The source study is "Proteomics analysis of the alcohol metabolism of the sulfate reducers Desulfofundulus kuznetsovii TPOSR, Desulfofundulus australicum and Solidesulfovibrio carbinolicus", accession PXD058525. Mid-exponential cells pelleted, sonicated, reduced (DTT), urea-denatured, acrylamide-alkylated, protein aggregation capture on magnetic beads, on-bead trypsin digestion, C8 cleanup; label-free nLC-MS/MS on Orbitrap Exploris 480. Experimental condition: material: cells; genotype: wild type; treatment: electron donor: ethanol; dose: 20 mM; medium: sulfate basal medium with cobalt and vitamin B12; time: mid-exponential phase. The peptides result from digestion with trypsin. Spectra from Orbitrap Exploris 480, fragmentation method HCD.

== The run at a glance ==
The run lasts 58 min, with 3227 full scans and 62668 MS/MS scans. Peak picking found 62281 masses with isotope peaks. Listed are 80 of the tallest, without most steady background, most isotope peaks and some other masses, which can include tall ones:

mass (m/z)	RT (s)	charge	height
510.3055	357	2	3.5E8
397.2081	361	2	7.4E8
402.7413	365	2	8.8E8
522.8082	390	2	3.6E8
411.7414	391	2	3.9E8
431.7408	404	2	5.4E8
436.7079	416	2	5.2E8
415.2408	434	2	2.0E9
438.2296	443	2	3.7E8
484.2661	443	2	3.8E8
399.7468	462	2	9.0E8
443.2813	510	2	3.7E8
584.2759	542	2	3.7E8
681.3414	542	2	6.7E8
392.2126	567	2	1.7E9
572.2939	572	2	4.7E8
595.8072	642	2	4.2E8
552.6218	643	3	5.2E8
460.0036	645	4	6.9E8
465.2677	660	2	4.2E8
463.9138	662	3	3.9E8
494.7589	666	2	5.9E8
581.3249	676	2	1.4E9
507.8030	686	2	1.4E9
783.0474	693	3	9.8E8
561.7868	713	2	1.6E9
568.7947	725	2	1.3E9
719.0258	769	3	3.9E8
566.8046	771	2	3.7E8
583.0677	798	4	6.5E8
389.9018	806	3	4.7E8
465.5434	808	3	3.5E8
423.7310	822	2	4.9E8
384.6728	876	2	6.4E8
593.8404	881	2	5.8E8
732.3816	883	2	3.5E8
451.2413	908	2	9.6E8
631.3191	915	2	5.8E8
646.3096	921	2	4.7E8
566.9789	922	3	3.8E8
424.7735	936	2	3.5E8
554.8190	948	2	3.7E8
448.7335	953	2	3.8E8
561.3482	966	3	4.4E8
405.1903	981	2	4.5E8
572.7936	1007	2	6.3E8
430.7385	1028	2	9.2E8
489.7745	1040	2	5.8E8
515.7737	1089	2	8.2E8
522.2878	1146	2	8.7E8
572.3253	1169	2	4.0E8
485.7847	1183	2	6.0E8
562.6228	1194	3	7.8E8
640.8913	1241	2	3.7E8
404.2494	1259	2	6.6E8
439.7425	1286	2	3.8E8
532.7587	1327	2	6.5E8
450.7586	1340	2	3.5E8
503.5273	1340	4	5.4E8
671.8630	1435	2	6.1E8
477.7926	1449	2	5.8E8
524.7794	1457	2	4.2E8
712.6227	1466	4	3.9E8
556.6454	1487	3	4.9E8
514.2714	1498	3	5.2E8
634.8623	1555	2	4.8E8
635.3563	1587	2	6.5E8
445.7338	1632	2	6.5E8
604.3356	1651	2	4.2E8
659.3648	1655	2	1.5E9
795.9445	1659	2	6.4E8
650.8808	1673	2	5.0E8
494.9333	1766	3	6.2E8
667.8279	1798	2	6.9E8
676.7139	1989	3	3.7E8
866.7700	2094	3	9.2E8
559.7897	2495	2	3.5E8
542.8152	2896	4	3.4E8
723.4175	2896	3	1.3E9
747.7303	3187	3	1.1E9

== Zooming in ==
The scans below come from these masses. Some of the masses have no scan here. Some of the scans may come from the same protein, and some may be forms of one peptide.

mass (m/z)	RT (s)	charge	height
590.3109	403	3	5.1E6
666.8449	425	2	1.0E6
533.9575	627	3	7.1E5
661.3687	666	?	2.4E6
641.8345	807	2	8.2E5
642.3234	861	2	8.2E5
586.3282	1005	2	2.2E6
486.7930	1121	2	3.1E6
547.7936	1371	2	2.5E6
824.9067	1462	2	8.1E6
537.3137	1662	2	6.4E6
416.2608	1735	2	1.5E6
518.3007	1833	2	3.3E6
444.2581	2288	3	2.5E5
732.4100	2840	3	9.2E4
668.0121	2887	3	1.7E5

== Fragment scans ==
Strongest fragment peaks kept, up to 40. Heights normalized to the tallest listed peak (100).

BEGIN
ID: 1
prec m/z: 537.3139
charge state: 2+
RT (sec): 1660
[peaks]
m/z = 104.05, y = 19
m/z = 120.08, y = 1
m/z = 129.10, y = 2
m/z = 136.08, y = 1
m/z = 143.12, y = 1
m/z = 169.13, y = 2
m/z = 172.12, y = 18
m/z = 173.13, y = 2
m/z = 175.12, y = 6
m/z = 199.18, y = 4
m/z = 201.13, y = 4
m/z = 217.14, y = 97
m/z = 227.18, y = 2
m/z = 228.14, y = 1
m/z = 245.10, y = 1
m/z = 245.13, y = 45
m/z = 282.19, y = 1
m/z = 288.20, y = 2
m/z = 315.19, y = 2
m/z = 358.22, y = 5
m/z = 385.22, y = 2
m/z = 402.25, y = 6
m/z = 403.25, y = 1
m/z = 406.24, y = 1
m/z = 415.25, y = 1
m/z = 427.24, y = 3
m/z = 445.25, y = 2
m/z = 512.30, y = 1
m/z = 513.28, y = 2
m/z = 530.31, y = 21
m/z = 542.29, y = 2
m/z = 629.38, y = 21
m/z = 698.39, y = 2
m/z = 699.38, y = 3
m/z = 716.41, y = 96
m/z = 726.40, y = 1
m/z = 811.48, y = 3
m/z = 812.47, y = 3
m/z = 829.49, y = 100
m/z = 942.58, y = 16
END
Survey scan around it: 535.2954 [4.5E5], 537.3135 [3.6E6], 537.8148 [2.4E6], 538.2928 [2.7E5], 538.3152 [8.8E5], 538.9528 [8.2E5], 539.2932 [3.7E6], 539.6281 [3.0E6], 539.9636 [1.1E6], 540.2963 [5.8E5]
Fragment assignments:
175.12,y1
288.20,y2
402.25,y3
530.31,y4
629.38,y5
315.19,y5 2+
716.41,y6
829.49,y7
415.25,y7 2+
942.58,y8
245.13,b2
358.22,b3
445.25,b4
385.22,y3-NH3
512.30,y4-H2O
513.28,y4-NH3
698.39,y6-H2O
699.38,y6-NH3
811.48,y7-H2O
812.47,y7-NH3
406.24,y7-H2O 2+
427.24,b4-H2O
217.14,a2
173.13,internal LS-CO
199.18,internal LL-CO
201.13,internal LS
227.18,internal LL
228.14,internal VQ
104.05,imm. M
Best candidate: MLLSVQNLR
How sure: confident, 99%

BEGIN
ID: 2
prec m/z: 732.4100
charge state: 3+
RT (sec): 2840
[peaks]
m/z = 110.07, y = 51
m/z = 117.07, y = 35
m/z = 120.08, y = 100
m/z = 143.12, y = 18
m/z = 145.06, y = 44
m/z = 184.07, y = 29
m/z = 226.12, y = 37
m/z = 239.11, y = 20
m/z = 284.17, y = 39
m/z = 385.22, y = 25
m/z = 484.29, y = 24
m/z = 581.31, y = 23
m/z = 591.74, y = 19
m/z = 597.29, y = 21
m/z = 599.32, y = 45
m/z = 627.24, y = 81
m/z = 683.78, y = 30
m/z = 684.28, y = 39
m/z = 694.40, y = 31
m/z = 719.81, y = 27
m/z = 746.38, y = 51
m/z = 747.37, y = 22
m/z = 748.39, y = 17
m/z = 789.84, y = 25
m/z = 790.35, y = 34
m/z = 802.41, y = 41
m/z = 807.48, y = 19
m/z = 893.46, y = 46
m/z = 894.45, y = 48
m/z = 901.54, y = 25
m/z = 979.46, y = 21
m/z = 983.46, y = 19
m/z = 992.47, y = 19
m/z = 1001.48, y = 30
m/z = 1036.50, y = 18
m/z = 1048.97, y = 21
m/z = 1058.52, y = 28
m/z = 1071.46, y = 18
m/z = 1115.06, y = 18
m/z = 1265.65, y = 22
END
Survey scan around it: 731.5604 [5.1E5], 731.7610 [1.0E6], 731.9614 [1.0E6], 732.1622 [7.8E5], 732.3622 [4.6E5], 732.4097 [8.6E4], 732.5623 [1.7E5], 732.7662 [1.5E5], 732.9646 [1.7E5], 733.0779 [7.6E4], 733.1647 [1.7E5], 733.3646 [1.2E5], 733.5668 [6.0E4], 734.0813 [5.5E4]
Fragment assignments:
581.31,y5
694.40,y6
807.48,y7
901.54,b8
120.08,imm. F
Best candidate: RIFGNLTVMENLILATYAR
How sure: possible, 60%
Next best: none of these (possible, 40%)

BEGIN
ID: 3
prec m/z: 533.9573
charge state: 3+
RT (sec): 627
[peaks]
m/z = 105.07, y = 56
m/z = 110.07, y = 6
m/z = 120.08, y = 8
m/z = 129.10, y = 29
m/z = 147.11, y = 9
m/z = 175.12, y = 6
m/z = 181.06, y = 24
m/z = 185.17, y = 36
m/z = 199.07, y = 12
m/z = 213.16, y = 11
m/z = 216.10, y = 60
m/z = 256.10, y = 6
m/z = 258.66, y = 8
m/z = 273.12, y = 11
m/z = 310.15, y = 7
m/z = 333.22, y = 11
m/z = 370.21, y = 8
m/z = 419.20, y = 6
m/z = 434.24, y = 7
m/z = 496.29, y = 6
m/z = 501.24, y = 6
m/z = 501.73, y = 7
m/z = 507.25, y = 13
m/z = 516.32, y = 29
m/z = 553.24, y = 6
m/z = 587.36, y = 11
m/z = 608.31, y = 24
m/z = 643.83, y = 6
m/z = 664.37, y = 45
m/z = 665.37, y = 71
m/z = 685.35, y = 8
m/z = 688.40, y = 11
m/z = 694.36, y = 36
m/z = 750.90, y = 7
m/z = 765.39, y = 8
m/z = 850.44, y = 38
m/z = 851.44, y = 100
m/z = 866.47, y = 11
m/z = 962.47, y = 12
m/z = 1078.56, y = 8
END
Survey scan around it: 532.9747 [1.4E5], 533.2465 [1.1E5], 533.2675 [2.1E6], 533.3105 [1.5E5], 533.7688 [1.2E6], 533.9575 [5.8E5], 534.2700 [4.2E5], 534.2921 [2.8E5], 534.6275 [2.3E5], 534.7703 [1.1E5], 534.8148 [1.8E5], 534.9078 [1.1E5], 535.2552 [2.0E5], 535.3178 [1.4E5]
Fragment assignments:
147.11,y1
516.32,y5
258.66,y5 2+
587.36,y6
688.40,y7
1078.56,y10
608.31,y11 2+
643.83,y12 2+
694.36,y13 2+
750.90,y14 2+
213.16,b2
765.39,b7
129.10,y1-H2O
685.35,y13-H2O 2+
185.17,a2
310.15,internal TAH
370.21,internal PSGK
110.07,imm. H
120.08,imm. F
Best candidate: VITAHNEFTAPSGKK
How sure: confident, 99%
Further peaks fit a co-eluting peptide: SQGEPAYSVK/2 at m/z 533.27, with b2 216.10, b3 273.12, y3 333.22, y6 664.37, y8 850.44

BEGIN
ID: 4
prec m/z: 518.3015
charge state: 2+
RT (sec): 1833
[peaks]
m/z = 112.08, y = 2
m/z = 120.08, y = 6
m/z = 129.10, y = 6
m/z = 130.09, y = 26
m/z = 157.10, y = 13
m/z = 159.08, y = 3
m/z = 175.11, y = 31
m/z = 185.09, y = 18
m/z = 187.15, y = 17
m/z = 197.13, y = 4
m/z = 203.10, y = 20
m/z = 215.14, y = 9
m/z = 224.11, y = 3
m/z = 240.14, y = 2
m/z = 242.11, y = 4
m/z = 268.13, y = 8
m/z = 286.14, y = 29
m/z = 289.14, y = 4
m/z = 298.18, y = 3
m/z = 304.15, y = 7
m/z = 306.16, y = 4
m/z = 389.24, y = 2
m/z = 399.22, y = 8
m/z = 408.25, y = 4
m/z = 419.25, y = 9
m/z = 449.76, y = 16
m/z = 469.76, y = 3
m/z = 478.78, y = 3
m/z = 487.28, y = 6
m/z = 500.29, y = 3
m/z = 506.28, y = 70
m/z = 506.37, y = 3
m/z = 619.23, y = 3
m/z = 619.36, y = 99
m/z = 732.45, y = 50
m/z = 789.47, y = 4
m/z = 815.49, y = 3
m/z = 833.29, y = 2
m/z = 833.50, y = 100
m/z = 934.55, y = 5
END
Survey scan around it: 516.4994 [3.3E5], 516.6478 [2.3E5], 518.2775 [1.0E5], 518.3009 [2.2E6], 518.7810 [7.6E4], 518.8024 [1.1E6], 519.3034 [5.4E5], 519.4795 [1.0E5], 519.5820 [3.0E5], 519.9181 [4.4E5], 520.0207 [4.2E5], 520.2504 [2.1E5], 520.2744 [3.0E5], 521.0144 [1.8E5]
Fragment assignments:
306.16,y2
419.25,y3
506.28,y4
619.36,y5
732.45,y6
833.50,y7
934.55,y8
203.10,b2
304.15,b3
289.14,y2-NH3
815.49,y7-H2O
408.25,y7-H2O 2+
185.09,b2-H2O
286.14,b3-H2O
399.22,b4-H2O
175.11,a2
187.15,internal TL-CO
197.13,internal TL-H2O
215.14,internal TL
Best candidate: TTTLLSIMR
How sure: confident, 99%

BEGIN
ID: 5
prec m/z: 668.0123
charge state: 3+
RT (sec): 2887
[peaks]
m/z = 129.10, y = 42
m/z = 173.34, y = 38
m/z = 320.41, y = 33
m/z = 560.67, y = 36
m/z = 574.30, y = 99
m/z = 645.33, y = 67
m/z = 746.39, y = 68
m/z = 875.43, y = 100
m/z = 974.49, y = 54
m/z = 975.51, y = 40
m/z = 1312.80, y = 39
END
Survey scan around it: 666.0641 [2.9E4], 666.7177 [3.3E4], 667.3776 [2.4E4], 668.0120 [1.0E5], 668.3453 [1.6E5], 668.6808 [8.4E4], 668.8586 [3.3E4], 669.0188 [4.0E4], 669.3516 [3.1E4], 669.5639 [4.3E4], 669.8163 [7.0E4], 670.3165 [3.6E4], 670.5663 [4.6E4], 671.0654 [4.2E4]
Fragment assignments:
574.30,y5
645.33,y6
746.39,y7
875.43,y8
974.49,y9
Best candidate: SGDALGEIVSVVETAGDQVR
How sure: probable, 90%

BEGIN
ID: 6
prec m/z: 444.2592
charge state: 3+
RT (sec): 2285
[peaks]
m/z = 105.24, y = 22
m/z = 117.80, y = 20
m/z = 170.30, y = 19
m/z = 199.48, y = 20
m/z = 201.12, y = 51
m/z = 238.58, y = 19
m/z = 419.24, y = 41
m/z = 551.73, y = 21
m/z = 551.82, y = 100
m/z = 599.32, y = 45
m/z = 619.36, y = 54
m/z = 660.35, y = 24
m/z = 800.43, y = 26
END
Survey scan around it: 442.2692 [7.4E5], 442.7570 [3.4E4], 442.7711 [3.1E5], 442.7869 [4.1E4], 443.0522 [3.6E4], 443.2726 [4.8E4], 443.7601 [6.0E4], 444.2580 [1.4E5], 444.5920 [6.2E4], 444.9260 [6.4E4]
Fragment assignments:
419.24,y3
619.36,y5
551.82,y9 2+
599.32,b5
201.12,a2
Best candidate: DLDRVLSLFPR
How sure: probable, 90%

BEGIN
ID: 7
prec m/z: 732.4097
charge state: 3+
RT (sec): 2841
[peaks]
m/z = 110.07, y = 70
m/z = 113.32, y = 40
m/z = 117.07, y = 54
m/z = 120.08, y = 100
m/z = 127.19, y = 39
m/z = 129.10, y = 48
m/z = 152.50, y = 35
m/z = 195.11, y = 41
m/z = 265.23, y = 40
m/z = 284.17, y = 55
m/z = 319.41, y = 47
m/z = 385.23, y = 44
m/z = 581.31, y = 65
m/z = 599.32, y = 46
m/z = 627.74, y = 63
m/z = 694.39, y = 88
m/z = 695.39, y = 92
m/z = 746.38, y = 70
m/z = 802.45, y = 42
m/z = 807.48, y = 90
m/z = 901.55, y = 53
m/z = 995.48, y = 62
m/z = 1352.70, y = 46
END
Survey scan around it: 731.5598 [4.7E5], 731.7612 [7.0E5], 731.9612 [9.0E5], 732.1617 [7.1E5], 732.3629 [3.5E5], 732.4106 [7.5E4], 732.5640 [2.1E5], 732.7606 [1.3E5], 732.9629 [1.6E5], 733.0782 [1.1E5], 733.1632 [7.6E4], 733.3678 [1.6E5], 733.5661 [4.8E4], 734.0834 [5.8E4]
Fragment assignments:
581.31,y5
694.39,y6
807.48,y7
802.45,b7
120.08,imm. F
Best candidate: RIFGNLTVMENLILATYAR
How sure: possible, 60%
Next best: none of these (possible, 40%)

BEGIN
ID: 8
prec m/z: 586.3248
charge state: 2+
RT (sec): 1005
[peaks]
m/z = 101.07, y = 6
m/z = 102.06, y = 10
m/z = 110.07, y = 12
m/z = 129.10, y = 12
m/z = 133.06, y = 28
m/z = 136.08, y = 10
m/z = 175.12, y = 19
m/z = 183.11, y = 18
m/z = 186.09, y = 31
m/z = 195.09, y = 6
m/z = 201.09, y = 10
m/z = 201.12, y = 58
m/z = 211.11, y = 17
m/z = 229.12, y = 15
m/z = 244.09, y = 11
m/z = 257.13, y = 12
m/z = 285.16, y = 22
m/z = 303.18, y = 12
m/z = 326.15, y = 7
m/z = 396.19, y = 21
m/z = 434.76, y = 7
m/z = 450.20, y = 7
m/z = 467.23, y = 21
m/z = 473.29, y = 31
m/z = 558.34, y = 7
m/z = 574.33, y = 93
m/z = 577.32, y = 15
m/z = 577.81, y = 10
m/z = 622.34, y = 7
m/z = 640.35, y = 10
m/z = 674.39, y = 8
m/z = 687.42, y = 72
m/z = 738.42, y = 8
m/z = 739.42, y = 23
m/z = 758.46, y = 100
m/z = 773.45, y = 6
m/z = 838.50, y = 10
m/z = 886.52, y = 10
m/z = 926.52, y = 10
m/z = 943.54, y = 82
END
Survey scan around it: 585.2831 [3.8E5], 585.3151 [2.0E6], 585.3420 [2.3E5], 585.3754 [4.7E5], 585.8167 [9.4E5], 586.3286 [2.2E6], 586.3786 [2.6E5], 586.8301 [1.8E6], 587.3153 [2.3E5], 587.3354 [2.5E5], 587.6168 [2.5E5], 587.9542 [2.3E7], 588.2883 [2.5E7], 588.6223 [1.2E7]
Fragment assignments:
175.12,y1
303.18,y2
473.29,y4
574.33,y5
687.42,y6
758.46,y7
886.52,y8
943.54,y9
229.12,b2
434.76,y8-H2O 2+
926.52,y9-NH3
211.11,b2-H2O
396.19,b4-H2O
467.23,b5-H2O
102.06,a1
201.12,a2
577.32,prec-H2O 2+
577.81,prec-NH3 2+
186.09,internal GQ
257.13,internal GQA
285.16,internal VGQ
101.07,imm. Q
Best candidate: EVGQAITGIQR
How sure: probable, 90%

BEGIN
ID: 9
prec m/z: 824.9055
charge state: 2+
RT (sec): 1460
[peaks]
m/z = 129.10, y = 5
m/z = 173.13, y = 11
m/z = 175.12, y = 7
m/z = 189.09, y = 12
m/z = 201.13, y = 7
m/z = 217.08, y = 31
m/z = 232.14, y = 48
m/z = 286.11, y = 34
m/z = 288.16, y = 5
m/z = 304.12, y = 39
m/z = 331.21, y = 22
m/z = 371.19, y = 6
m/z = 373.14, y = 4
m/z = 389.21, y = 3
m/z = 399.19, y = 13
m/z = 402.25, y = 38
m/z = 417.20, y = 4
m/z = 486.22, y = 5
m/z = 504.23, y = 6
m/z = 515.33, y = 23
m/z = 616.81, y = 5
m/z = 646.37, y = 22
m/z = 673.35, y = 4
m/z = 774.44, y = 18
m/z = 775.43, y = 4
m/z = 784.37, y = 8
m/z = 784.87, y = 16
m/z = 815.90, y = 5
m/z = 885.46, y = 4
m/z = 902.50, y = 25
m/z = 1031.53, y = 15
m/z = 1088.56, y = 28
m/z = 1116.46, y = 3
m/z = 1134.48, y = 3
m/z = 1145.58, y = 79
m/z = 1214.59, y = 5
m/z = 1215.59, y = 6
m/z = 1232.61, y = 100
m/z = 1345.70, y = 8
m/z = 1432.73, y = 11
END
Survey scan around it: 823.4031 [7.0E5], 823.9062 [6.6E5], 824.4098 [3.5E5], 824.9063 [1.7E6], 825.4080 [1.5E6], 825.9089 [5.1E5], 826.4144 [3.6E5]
Fragment assignments:
175.12,y1
232.14,y2
331.21,y3
402.25,y4
515.33,y5
646.37,y6
774.44,y7
902.50,y8
1031.53,y9
1088.56,y10
1145.58,y11
1232.61,y12
616.81,y12 2+
1345.70,y13
673.35,y13 2+
1432.73,y14
217.08,b2
304.12,b3
417.20,b4
504.23,b5
1134.48,b11
885.46,y8-NH3
1214.59,y12-H2O
1215.59,y12-NH3
286.11,b3-H2O
399.19,b4-H2O
486.22,b5-H2O
189.09,a2
389.21,a4
815.90,prec-H2O 2+
173.13,internal SL-CO
201.13,internal SL
288.16,internal SLS
Best candidate: SESLSGGEQQMLAVGR
How sure: confident, 99%

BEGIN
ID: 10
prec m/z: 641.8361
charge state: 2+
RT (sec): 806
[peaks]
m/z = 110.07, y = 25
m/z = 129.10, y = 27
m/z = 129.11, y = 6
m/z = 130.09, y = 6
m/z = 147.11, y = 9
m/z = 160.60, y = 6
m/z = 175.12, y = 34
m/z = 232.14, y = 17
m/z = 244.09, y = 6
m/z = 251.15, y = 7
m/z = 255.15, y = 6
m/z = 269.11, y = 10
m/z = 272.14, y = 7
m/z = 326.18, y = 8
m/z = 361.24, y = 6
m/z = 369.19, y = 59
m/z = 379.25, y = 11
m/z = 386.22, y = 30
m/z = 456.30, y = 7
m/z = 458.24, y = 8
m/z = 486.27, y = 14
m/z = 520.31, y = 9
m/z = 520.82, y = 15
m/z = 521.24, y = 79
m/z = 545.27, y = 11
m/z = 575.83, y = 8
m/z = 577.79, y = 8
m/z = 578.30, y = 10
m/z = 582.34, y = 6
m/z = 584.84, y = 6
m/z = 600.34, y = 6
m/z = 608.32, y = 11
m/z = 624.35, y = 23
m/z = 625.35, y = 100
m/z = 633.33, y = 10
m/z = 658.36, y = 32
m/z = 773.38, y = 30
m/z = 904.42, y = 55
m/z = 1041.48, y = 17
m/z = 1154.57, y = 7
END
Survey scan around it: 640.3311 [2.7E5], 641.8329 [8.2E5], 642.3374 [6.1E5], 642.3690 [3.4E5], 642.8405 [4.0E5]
Fragment assignments:
175.12,y1
232.14,y2
458.24,y4
545.27,y5
658.36,y6
773.38,y7
904.42,y8
1041.48,y9
521.24,y9 2+
1154.57,y10
577.79,y10 2+
379.25,b3
361.24,b3-H2O
633.33,prec-NH3 2+
251.15,internal LH
269.11,internal HM
110.07,imm. H
129.11,imm. R
578.30,y10 2+ M+1
Best candidate: KLHMDLSPEGR
How sure: confident, 99%

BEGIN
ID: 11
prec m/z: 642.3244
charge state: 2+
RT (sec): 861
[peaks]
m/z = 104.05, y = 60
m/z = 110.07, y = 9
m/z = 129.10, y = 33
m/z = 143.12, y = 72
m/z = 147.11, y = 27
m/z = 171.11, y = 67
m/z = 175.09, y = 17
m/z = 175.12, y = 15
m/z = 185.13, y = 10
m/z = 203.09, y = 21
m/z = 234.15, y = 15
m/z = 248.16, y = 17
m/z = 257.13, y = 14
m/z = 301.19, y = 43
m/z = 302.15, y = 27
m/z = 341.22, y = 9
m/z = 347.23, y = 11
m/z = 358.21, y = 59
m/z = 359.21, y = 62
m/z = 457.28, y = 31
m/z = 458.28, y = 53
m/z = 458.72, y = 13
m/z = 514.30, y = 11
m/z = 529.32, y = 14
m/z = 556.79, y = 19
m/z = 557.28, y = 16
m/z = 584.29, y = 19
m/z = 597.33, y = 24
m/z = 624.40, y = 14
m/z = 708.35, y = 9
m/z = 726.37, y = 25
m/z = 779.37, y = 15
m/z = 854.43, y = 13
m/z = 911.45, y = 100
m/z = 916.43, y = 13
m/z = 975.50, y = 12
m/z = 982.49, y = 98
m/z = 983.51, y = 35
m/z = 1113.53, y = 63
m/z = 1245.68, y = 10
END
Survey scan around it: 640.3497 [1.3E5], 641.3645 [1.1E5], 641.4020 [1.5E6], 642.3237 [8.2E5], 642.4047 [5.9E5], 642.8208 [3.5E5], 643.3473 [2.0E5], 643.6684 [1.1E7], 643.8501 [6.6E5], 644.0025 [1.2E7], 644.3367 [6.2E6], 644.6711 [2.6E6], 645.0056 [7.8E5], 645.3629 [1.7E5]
Fragment assignments:
147.11,y1
248.16,y2
347.23,y3
597.33,y5
726.37,y6
854.43,y7
911.45,y8
982.49,y9
1113.53,y10
557.28,y10 2+
171.11,b2
302.15,b3
129.10,y1-H2O
143.12,a2
175.09,internal MA-CO
203.09,internal MA
104.05,imm. M
Best candidate: AVMAGQESYVTK
How sure: confident, 99%

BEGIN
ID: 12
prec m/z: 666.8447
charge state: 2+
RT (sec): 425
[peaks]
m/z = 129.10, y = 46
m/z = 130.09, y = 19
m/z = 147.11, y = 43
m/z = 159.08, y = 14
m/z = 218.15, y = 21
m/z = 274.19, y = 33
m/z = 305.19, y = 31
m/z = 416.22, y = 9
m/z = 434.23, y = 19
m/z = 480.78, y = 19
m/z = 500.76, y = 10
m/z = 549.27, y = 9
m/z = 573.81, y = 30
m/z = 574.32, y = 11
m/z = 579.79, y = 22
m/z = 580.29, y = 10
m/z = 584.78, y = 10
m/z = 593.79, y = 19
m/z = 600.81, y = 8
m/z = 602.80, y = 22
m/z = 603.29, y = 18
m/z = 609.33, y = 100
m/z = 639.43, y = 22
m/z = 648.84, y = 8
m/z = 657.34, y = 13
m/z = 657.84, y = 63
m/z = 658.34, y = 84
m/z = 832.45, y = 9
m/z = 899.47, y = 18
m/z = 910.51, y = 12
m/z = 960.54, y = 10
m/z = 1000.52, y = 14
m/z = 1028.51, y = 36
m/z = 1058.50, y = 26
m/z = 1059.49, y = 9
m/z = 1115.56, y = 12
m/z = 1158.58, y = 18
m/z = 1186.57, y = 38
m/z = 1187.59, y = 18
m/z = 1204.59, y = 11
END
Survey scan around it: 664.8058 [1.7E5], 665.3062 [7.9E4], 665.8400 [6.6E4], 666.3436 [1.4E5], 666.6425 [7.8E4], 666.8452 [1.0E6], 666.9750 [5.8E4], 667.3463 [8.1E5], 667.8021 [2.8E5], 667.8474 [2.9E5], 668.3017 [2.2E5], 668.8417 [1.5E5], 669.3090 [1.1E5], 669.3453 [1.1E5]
Fragment assignments: nothing assigned
Best candidate: not identified

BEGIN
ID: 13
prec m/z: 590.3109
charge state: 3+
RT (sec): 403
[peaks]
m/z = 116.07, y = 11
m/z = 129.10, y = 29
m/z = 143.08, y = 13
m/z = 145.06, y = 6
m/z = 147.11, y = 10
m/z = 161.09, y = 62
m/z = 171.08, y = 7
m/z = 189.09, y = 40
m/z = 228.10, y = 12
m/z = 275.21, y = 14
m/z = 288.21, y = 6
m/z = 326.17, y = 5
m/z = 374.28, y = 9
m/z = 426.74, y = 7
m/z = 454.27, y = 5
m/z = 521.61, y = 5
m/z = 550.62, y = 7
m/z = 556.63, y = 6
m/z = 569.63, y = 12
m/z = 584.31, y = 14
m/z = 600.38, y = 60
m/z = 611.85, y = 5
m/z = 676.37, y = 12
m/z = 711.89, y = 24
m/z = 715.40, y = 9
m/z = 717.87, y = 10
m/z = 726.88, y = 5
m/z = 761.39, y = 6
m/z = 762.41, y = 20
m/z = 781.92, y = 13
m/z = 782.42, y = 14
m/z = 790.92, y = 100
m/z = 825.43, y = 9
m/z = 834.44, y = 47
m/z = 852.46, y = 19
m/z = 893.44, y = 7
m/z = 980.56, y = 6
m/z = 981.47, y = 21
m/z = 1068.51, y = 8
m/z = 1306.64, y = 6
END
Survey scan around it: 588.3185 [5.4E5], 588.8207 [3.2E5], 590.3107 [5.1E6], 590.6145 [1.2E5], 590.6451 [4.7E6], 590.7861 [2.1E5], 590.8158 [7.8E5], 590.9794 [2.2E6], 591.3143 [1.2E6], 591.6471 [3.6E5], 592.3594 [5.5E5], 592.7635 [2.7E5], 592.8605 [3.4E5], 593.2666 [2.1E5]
Fragment assignments:
147.11,y1
275.21,y2
374.28,y3
600.38,y5
715.40,y6
852.46,y7
426.74,y7 2+
980.56,y8
611.85,y10 2+
676.37,y11 2+
711.89,y12 2+
762.41,y13 2+
790.92,y14 2+
834.44,y15 2+
556.63,y15 3+
189.09,b2
129.10,y1-H2O
781.92,y14-H2O 2+
782.42,y14-NH3 2+
825.43,y15-H2O 2+
171.08,b2-H2O
228.10,b3-H2O
161.09,a2
584.31,prec-H2O 3+
145.06,internal SG
326.17,internal PEV
454.27,internal PEVK
Best candidate: TSGTAEELKHDPEVKK
How sure: confident, 99%

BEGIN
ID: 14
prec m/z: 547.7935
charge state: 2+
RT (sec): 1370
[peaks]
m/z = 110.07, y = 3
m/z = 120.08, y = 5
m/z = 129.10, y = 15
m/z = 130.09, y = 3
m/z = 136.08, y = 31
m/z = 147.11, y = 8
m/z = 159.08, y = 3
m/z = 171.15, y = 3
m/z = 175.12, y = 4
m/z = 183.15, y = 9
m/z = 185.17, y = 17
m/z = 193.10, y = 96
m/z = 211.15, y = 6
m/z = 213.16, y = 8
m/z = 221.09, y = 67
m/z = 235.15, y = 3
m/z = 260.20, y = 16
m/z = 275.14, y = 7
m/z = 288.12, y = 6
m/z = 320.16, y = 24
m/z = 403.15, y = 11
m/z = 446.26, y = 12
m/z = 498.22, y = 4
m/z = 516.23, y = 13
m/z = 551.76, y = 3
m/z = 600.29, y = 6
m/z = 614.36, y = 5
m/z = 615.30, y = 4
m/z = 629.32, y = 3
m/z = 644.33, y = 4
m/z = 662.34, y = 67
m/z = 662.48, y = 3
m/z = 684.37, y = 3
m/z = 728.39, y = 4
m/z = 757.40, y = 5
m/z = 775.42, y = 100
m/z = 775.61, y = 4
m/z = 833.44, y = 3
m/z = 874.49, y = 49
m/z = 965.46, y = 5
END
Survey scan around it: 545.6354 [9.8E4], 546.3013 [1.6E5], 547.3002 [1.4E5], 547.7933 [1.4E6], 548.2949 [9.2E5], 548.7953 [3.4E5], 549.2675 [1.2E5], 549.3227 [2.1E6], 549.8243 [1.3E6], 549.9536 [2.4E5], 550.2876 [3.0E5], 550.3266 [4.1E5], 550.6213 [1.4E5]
Fragment assignments:
147.11,y1
260.20,y2
446.26,y4
662.34,y6
775.42,y7
874.49,y8
221.09,b2
320.16,b3
129.10,y1-H2O
130.09,y1-NH3
644.33,y6-H2O
193.10,a2
159.08,internal TG
185.17,internal VL-CO
213.16,internal VL
288.12,internal TGE
403.15,internal DTGE
136.08,imm. Y
Best candidate: GYVLDTGEIK
How sure: confident, 99%

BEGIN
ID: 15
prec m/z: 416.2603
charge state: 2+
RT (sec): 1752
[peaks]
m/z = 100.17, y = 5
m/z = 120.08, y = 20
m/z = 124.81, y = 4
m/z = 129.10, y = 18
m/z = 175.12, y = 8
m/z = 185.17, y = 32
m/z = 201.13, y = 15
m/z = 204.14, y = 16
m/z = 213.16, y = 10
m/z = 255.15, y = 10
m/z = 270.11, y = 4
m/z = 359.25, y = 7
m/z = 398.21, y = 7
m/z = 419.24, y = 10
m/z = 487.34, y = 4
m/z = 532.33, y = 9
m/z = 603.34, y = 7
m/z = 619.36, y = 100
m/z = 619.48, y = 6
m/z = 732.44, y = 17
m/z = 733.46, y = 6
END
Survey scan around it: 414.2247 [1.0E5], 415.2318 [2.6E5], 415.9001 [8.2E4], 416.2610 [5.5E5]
Fragment assignments:
175.12,y1
419.24,y3
532.33,y4
619.36,y5
732.44,y6
213.16,b2
255.15,y2-NH3
185.17,a2
201.13,internal LS
120.08,imm. F
Best candidate: VLSLFPR
How sure: confident, 99%

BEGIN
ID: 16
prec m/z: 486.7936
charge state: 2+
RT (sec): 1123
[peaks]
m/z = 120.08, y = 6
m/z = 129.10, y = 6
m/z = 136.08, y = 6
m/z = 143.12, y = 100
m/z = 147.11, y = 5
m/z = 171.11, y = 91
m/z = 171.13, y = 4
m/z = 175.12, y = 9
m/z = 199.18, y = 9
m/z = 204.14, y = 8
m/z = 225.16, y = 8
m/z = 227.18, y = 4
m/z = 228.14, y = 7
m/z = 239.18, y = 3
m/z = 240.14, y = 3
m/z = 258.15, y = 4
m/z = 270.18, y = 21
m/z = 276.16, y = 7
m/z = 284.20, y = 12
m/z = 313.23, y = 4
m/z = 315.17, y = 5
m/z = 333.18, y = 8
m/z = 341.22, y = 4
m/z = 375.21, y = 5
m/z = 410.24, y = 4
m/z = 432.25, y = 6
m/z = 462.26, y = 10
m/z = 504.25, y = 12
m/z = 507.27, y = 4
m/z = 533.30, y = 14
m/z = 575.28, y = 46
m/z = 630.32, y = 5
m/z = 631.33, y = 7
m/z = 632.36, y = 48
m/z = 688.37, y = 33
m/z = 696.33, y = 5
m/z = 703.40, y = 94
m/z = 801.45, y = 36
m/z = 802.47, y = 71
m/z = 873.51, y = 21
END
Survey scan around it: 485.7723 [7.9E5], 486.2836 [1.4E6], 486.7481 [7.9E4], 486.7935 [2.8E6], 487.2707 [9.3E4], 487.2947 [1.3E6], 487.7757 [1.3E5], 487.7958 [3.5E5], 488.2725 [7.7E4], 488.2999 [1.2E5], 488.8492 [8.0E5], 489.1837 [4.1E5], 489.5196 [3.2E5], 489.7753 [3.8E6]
Fragment assignments:
147.11,y1
204.14,y2
333.18,y3
432.25,y4
533.30,y5
632.36,y6
703.40,y7
802.47,y8
171.11,b2
270.18,b3
341.22,b4
129.10,y1-H2O
315.17,y3-H2O
258.15,y5-H2O 2+
143.12,a2
313.23,a4
Best candidate: GLVAVTVEGK
How sure: confident, 99%
Further peaks fit a co-eluting peptide: AVLLAEAER/2 at m/z 486.28, with y1 175.12, b3 284.20, y4 504.25, y5 575.28, y6 688.37, y7 801.45

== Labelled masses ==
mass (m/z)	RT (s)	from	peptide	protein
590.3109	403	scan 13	TSGTAEELKHDPEVKK	ABC transporter ATP-binding protein (A0A4P6HP46)
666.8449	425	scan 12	unassigned	-
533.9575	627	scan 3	VITAHNEFTAPSGKK	Methyl-accepting chemotaxis protein (A0A4P6HJQ4)
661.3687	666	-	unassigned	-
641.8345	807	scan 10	KLHMDLSPEGR	ABC transporter ATP-binding protein (A0A4P6HP46)
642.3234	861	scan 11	AVMAGQESYVTK	Methyl-accepting chemotaxis protein (A0A4P6HJQ4)
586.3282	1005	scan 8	EVGQAITGIQR	Methyl-accepting chemotaxis protein (A0A4P6HJQ4)
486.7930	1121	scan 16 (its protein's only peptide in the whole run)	GLVAVTVEGK	Amphi-Trp domain-containing protein (A0A4P6HL05) (rests on one peptide)
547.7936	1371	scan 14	GYVLDTGEIK	ABC transporter ATP-binding protein (A0A4P6HP46)
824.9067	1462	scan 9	SESLSGGEQQMLAVGR	ABC transporter ATP-binding protein (A0A4P6HP46)
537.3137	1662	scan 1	MLLSVQNLR	ABC transporter ATP-binding protein (A0A4P6HP46)
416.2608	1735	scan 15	VLSLFPR	ABC transporter ATP-binding protein (A0A4P6HP46)
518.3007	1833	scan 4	TTTLLSIMR	ABC transporter ATP-binding protein (A0A4P6HP46)
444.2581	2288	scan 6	DLDRVLSLFPR	ABC transporter ATP-binding protein (A0A4P6HP46)
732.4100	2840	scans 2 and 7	RIFGNLTVMENLILATYAR (uncertain)	ABC transporter ATP-binding protein (A0A4P6HP46), if the peptide is right
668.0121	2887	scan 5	SGDALGEIVSVVETAGDQVR	Methyl-accepting chemotaxis protein (A0A4P6HJQ4)

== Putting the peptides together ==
- Scans 1, 4, 6, 9, 10, 13, 14 and 15: 8 peptides of ABC transporter ATP-binding protein (C3Y92_15005, A0A4P6HP46, Solidesulfovibrio carbinolicus). These scans cover residues 1-9, 42-50, 82-92, 121-131, 140-155 and 212-237 of its 242 residues. Scans 2 and 7 may belong here too.
- Scans 3, 5, 8 and 11: 4 peptides of Methyl-accepting chemotaxis protein (C3Y92_07580, A0A4P6HJQ4, Solidesulfovibrio carbinolicus). These scans cover residues 136-147, 428-442, 653-663 and 689-708 of its 777 residues.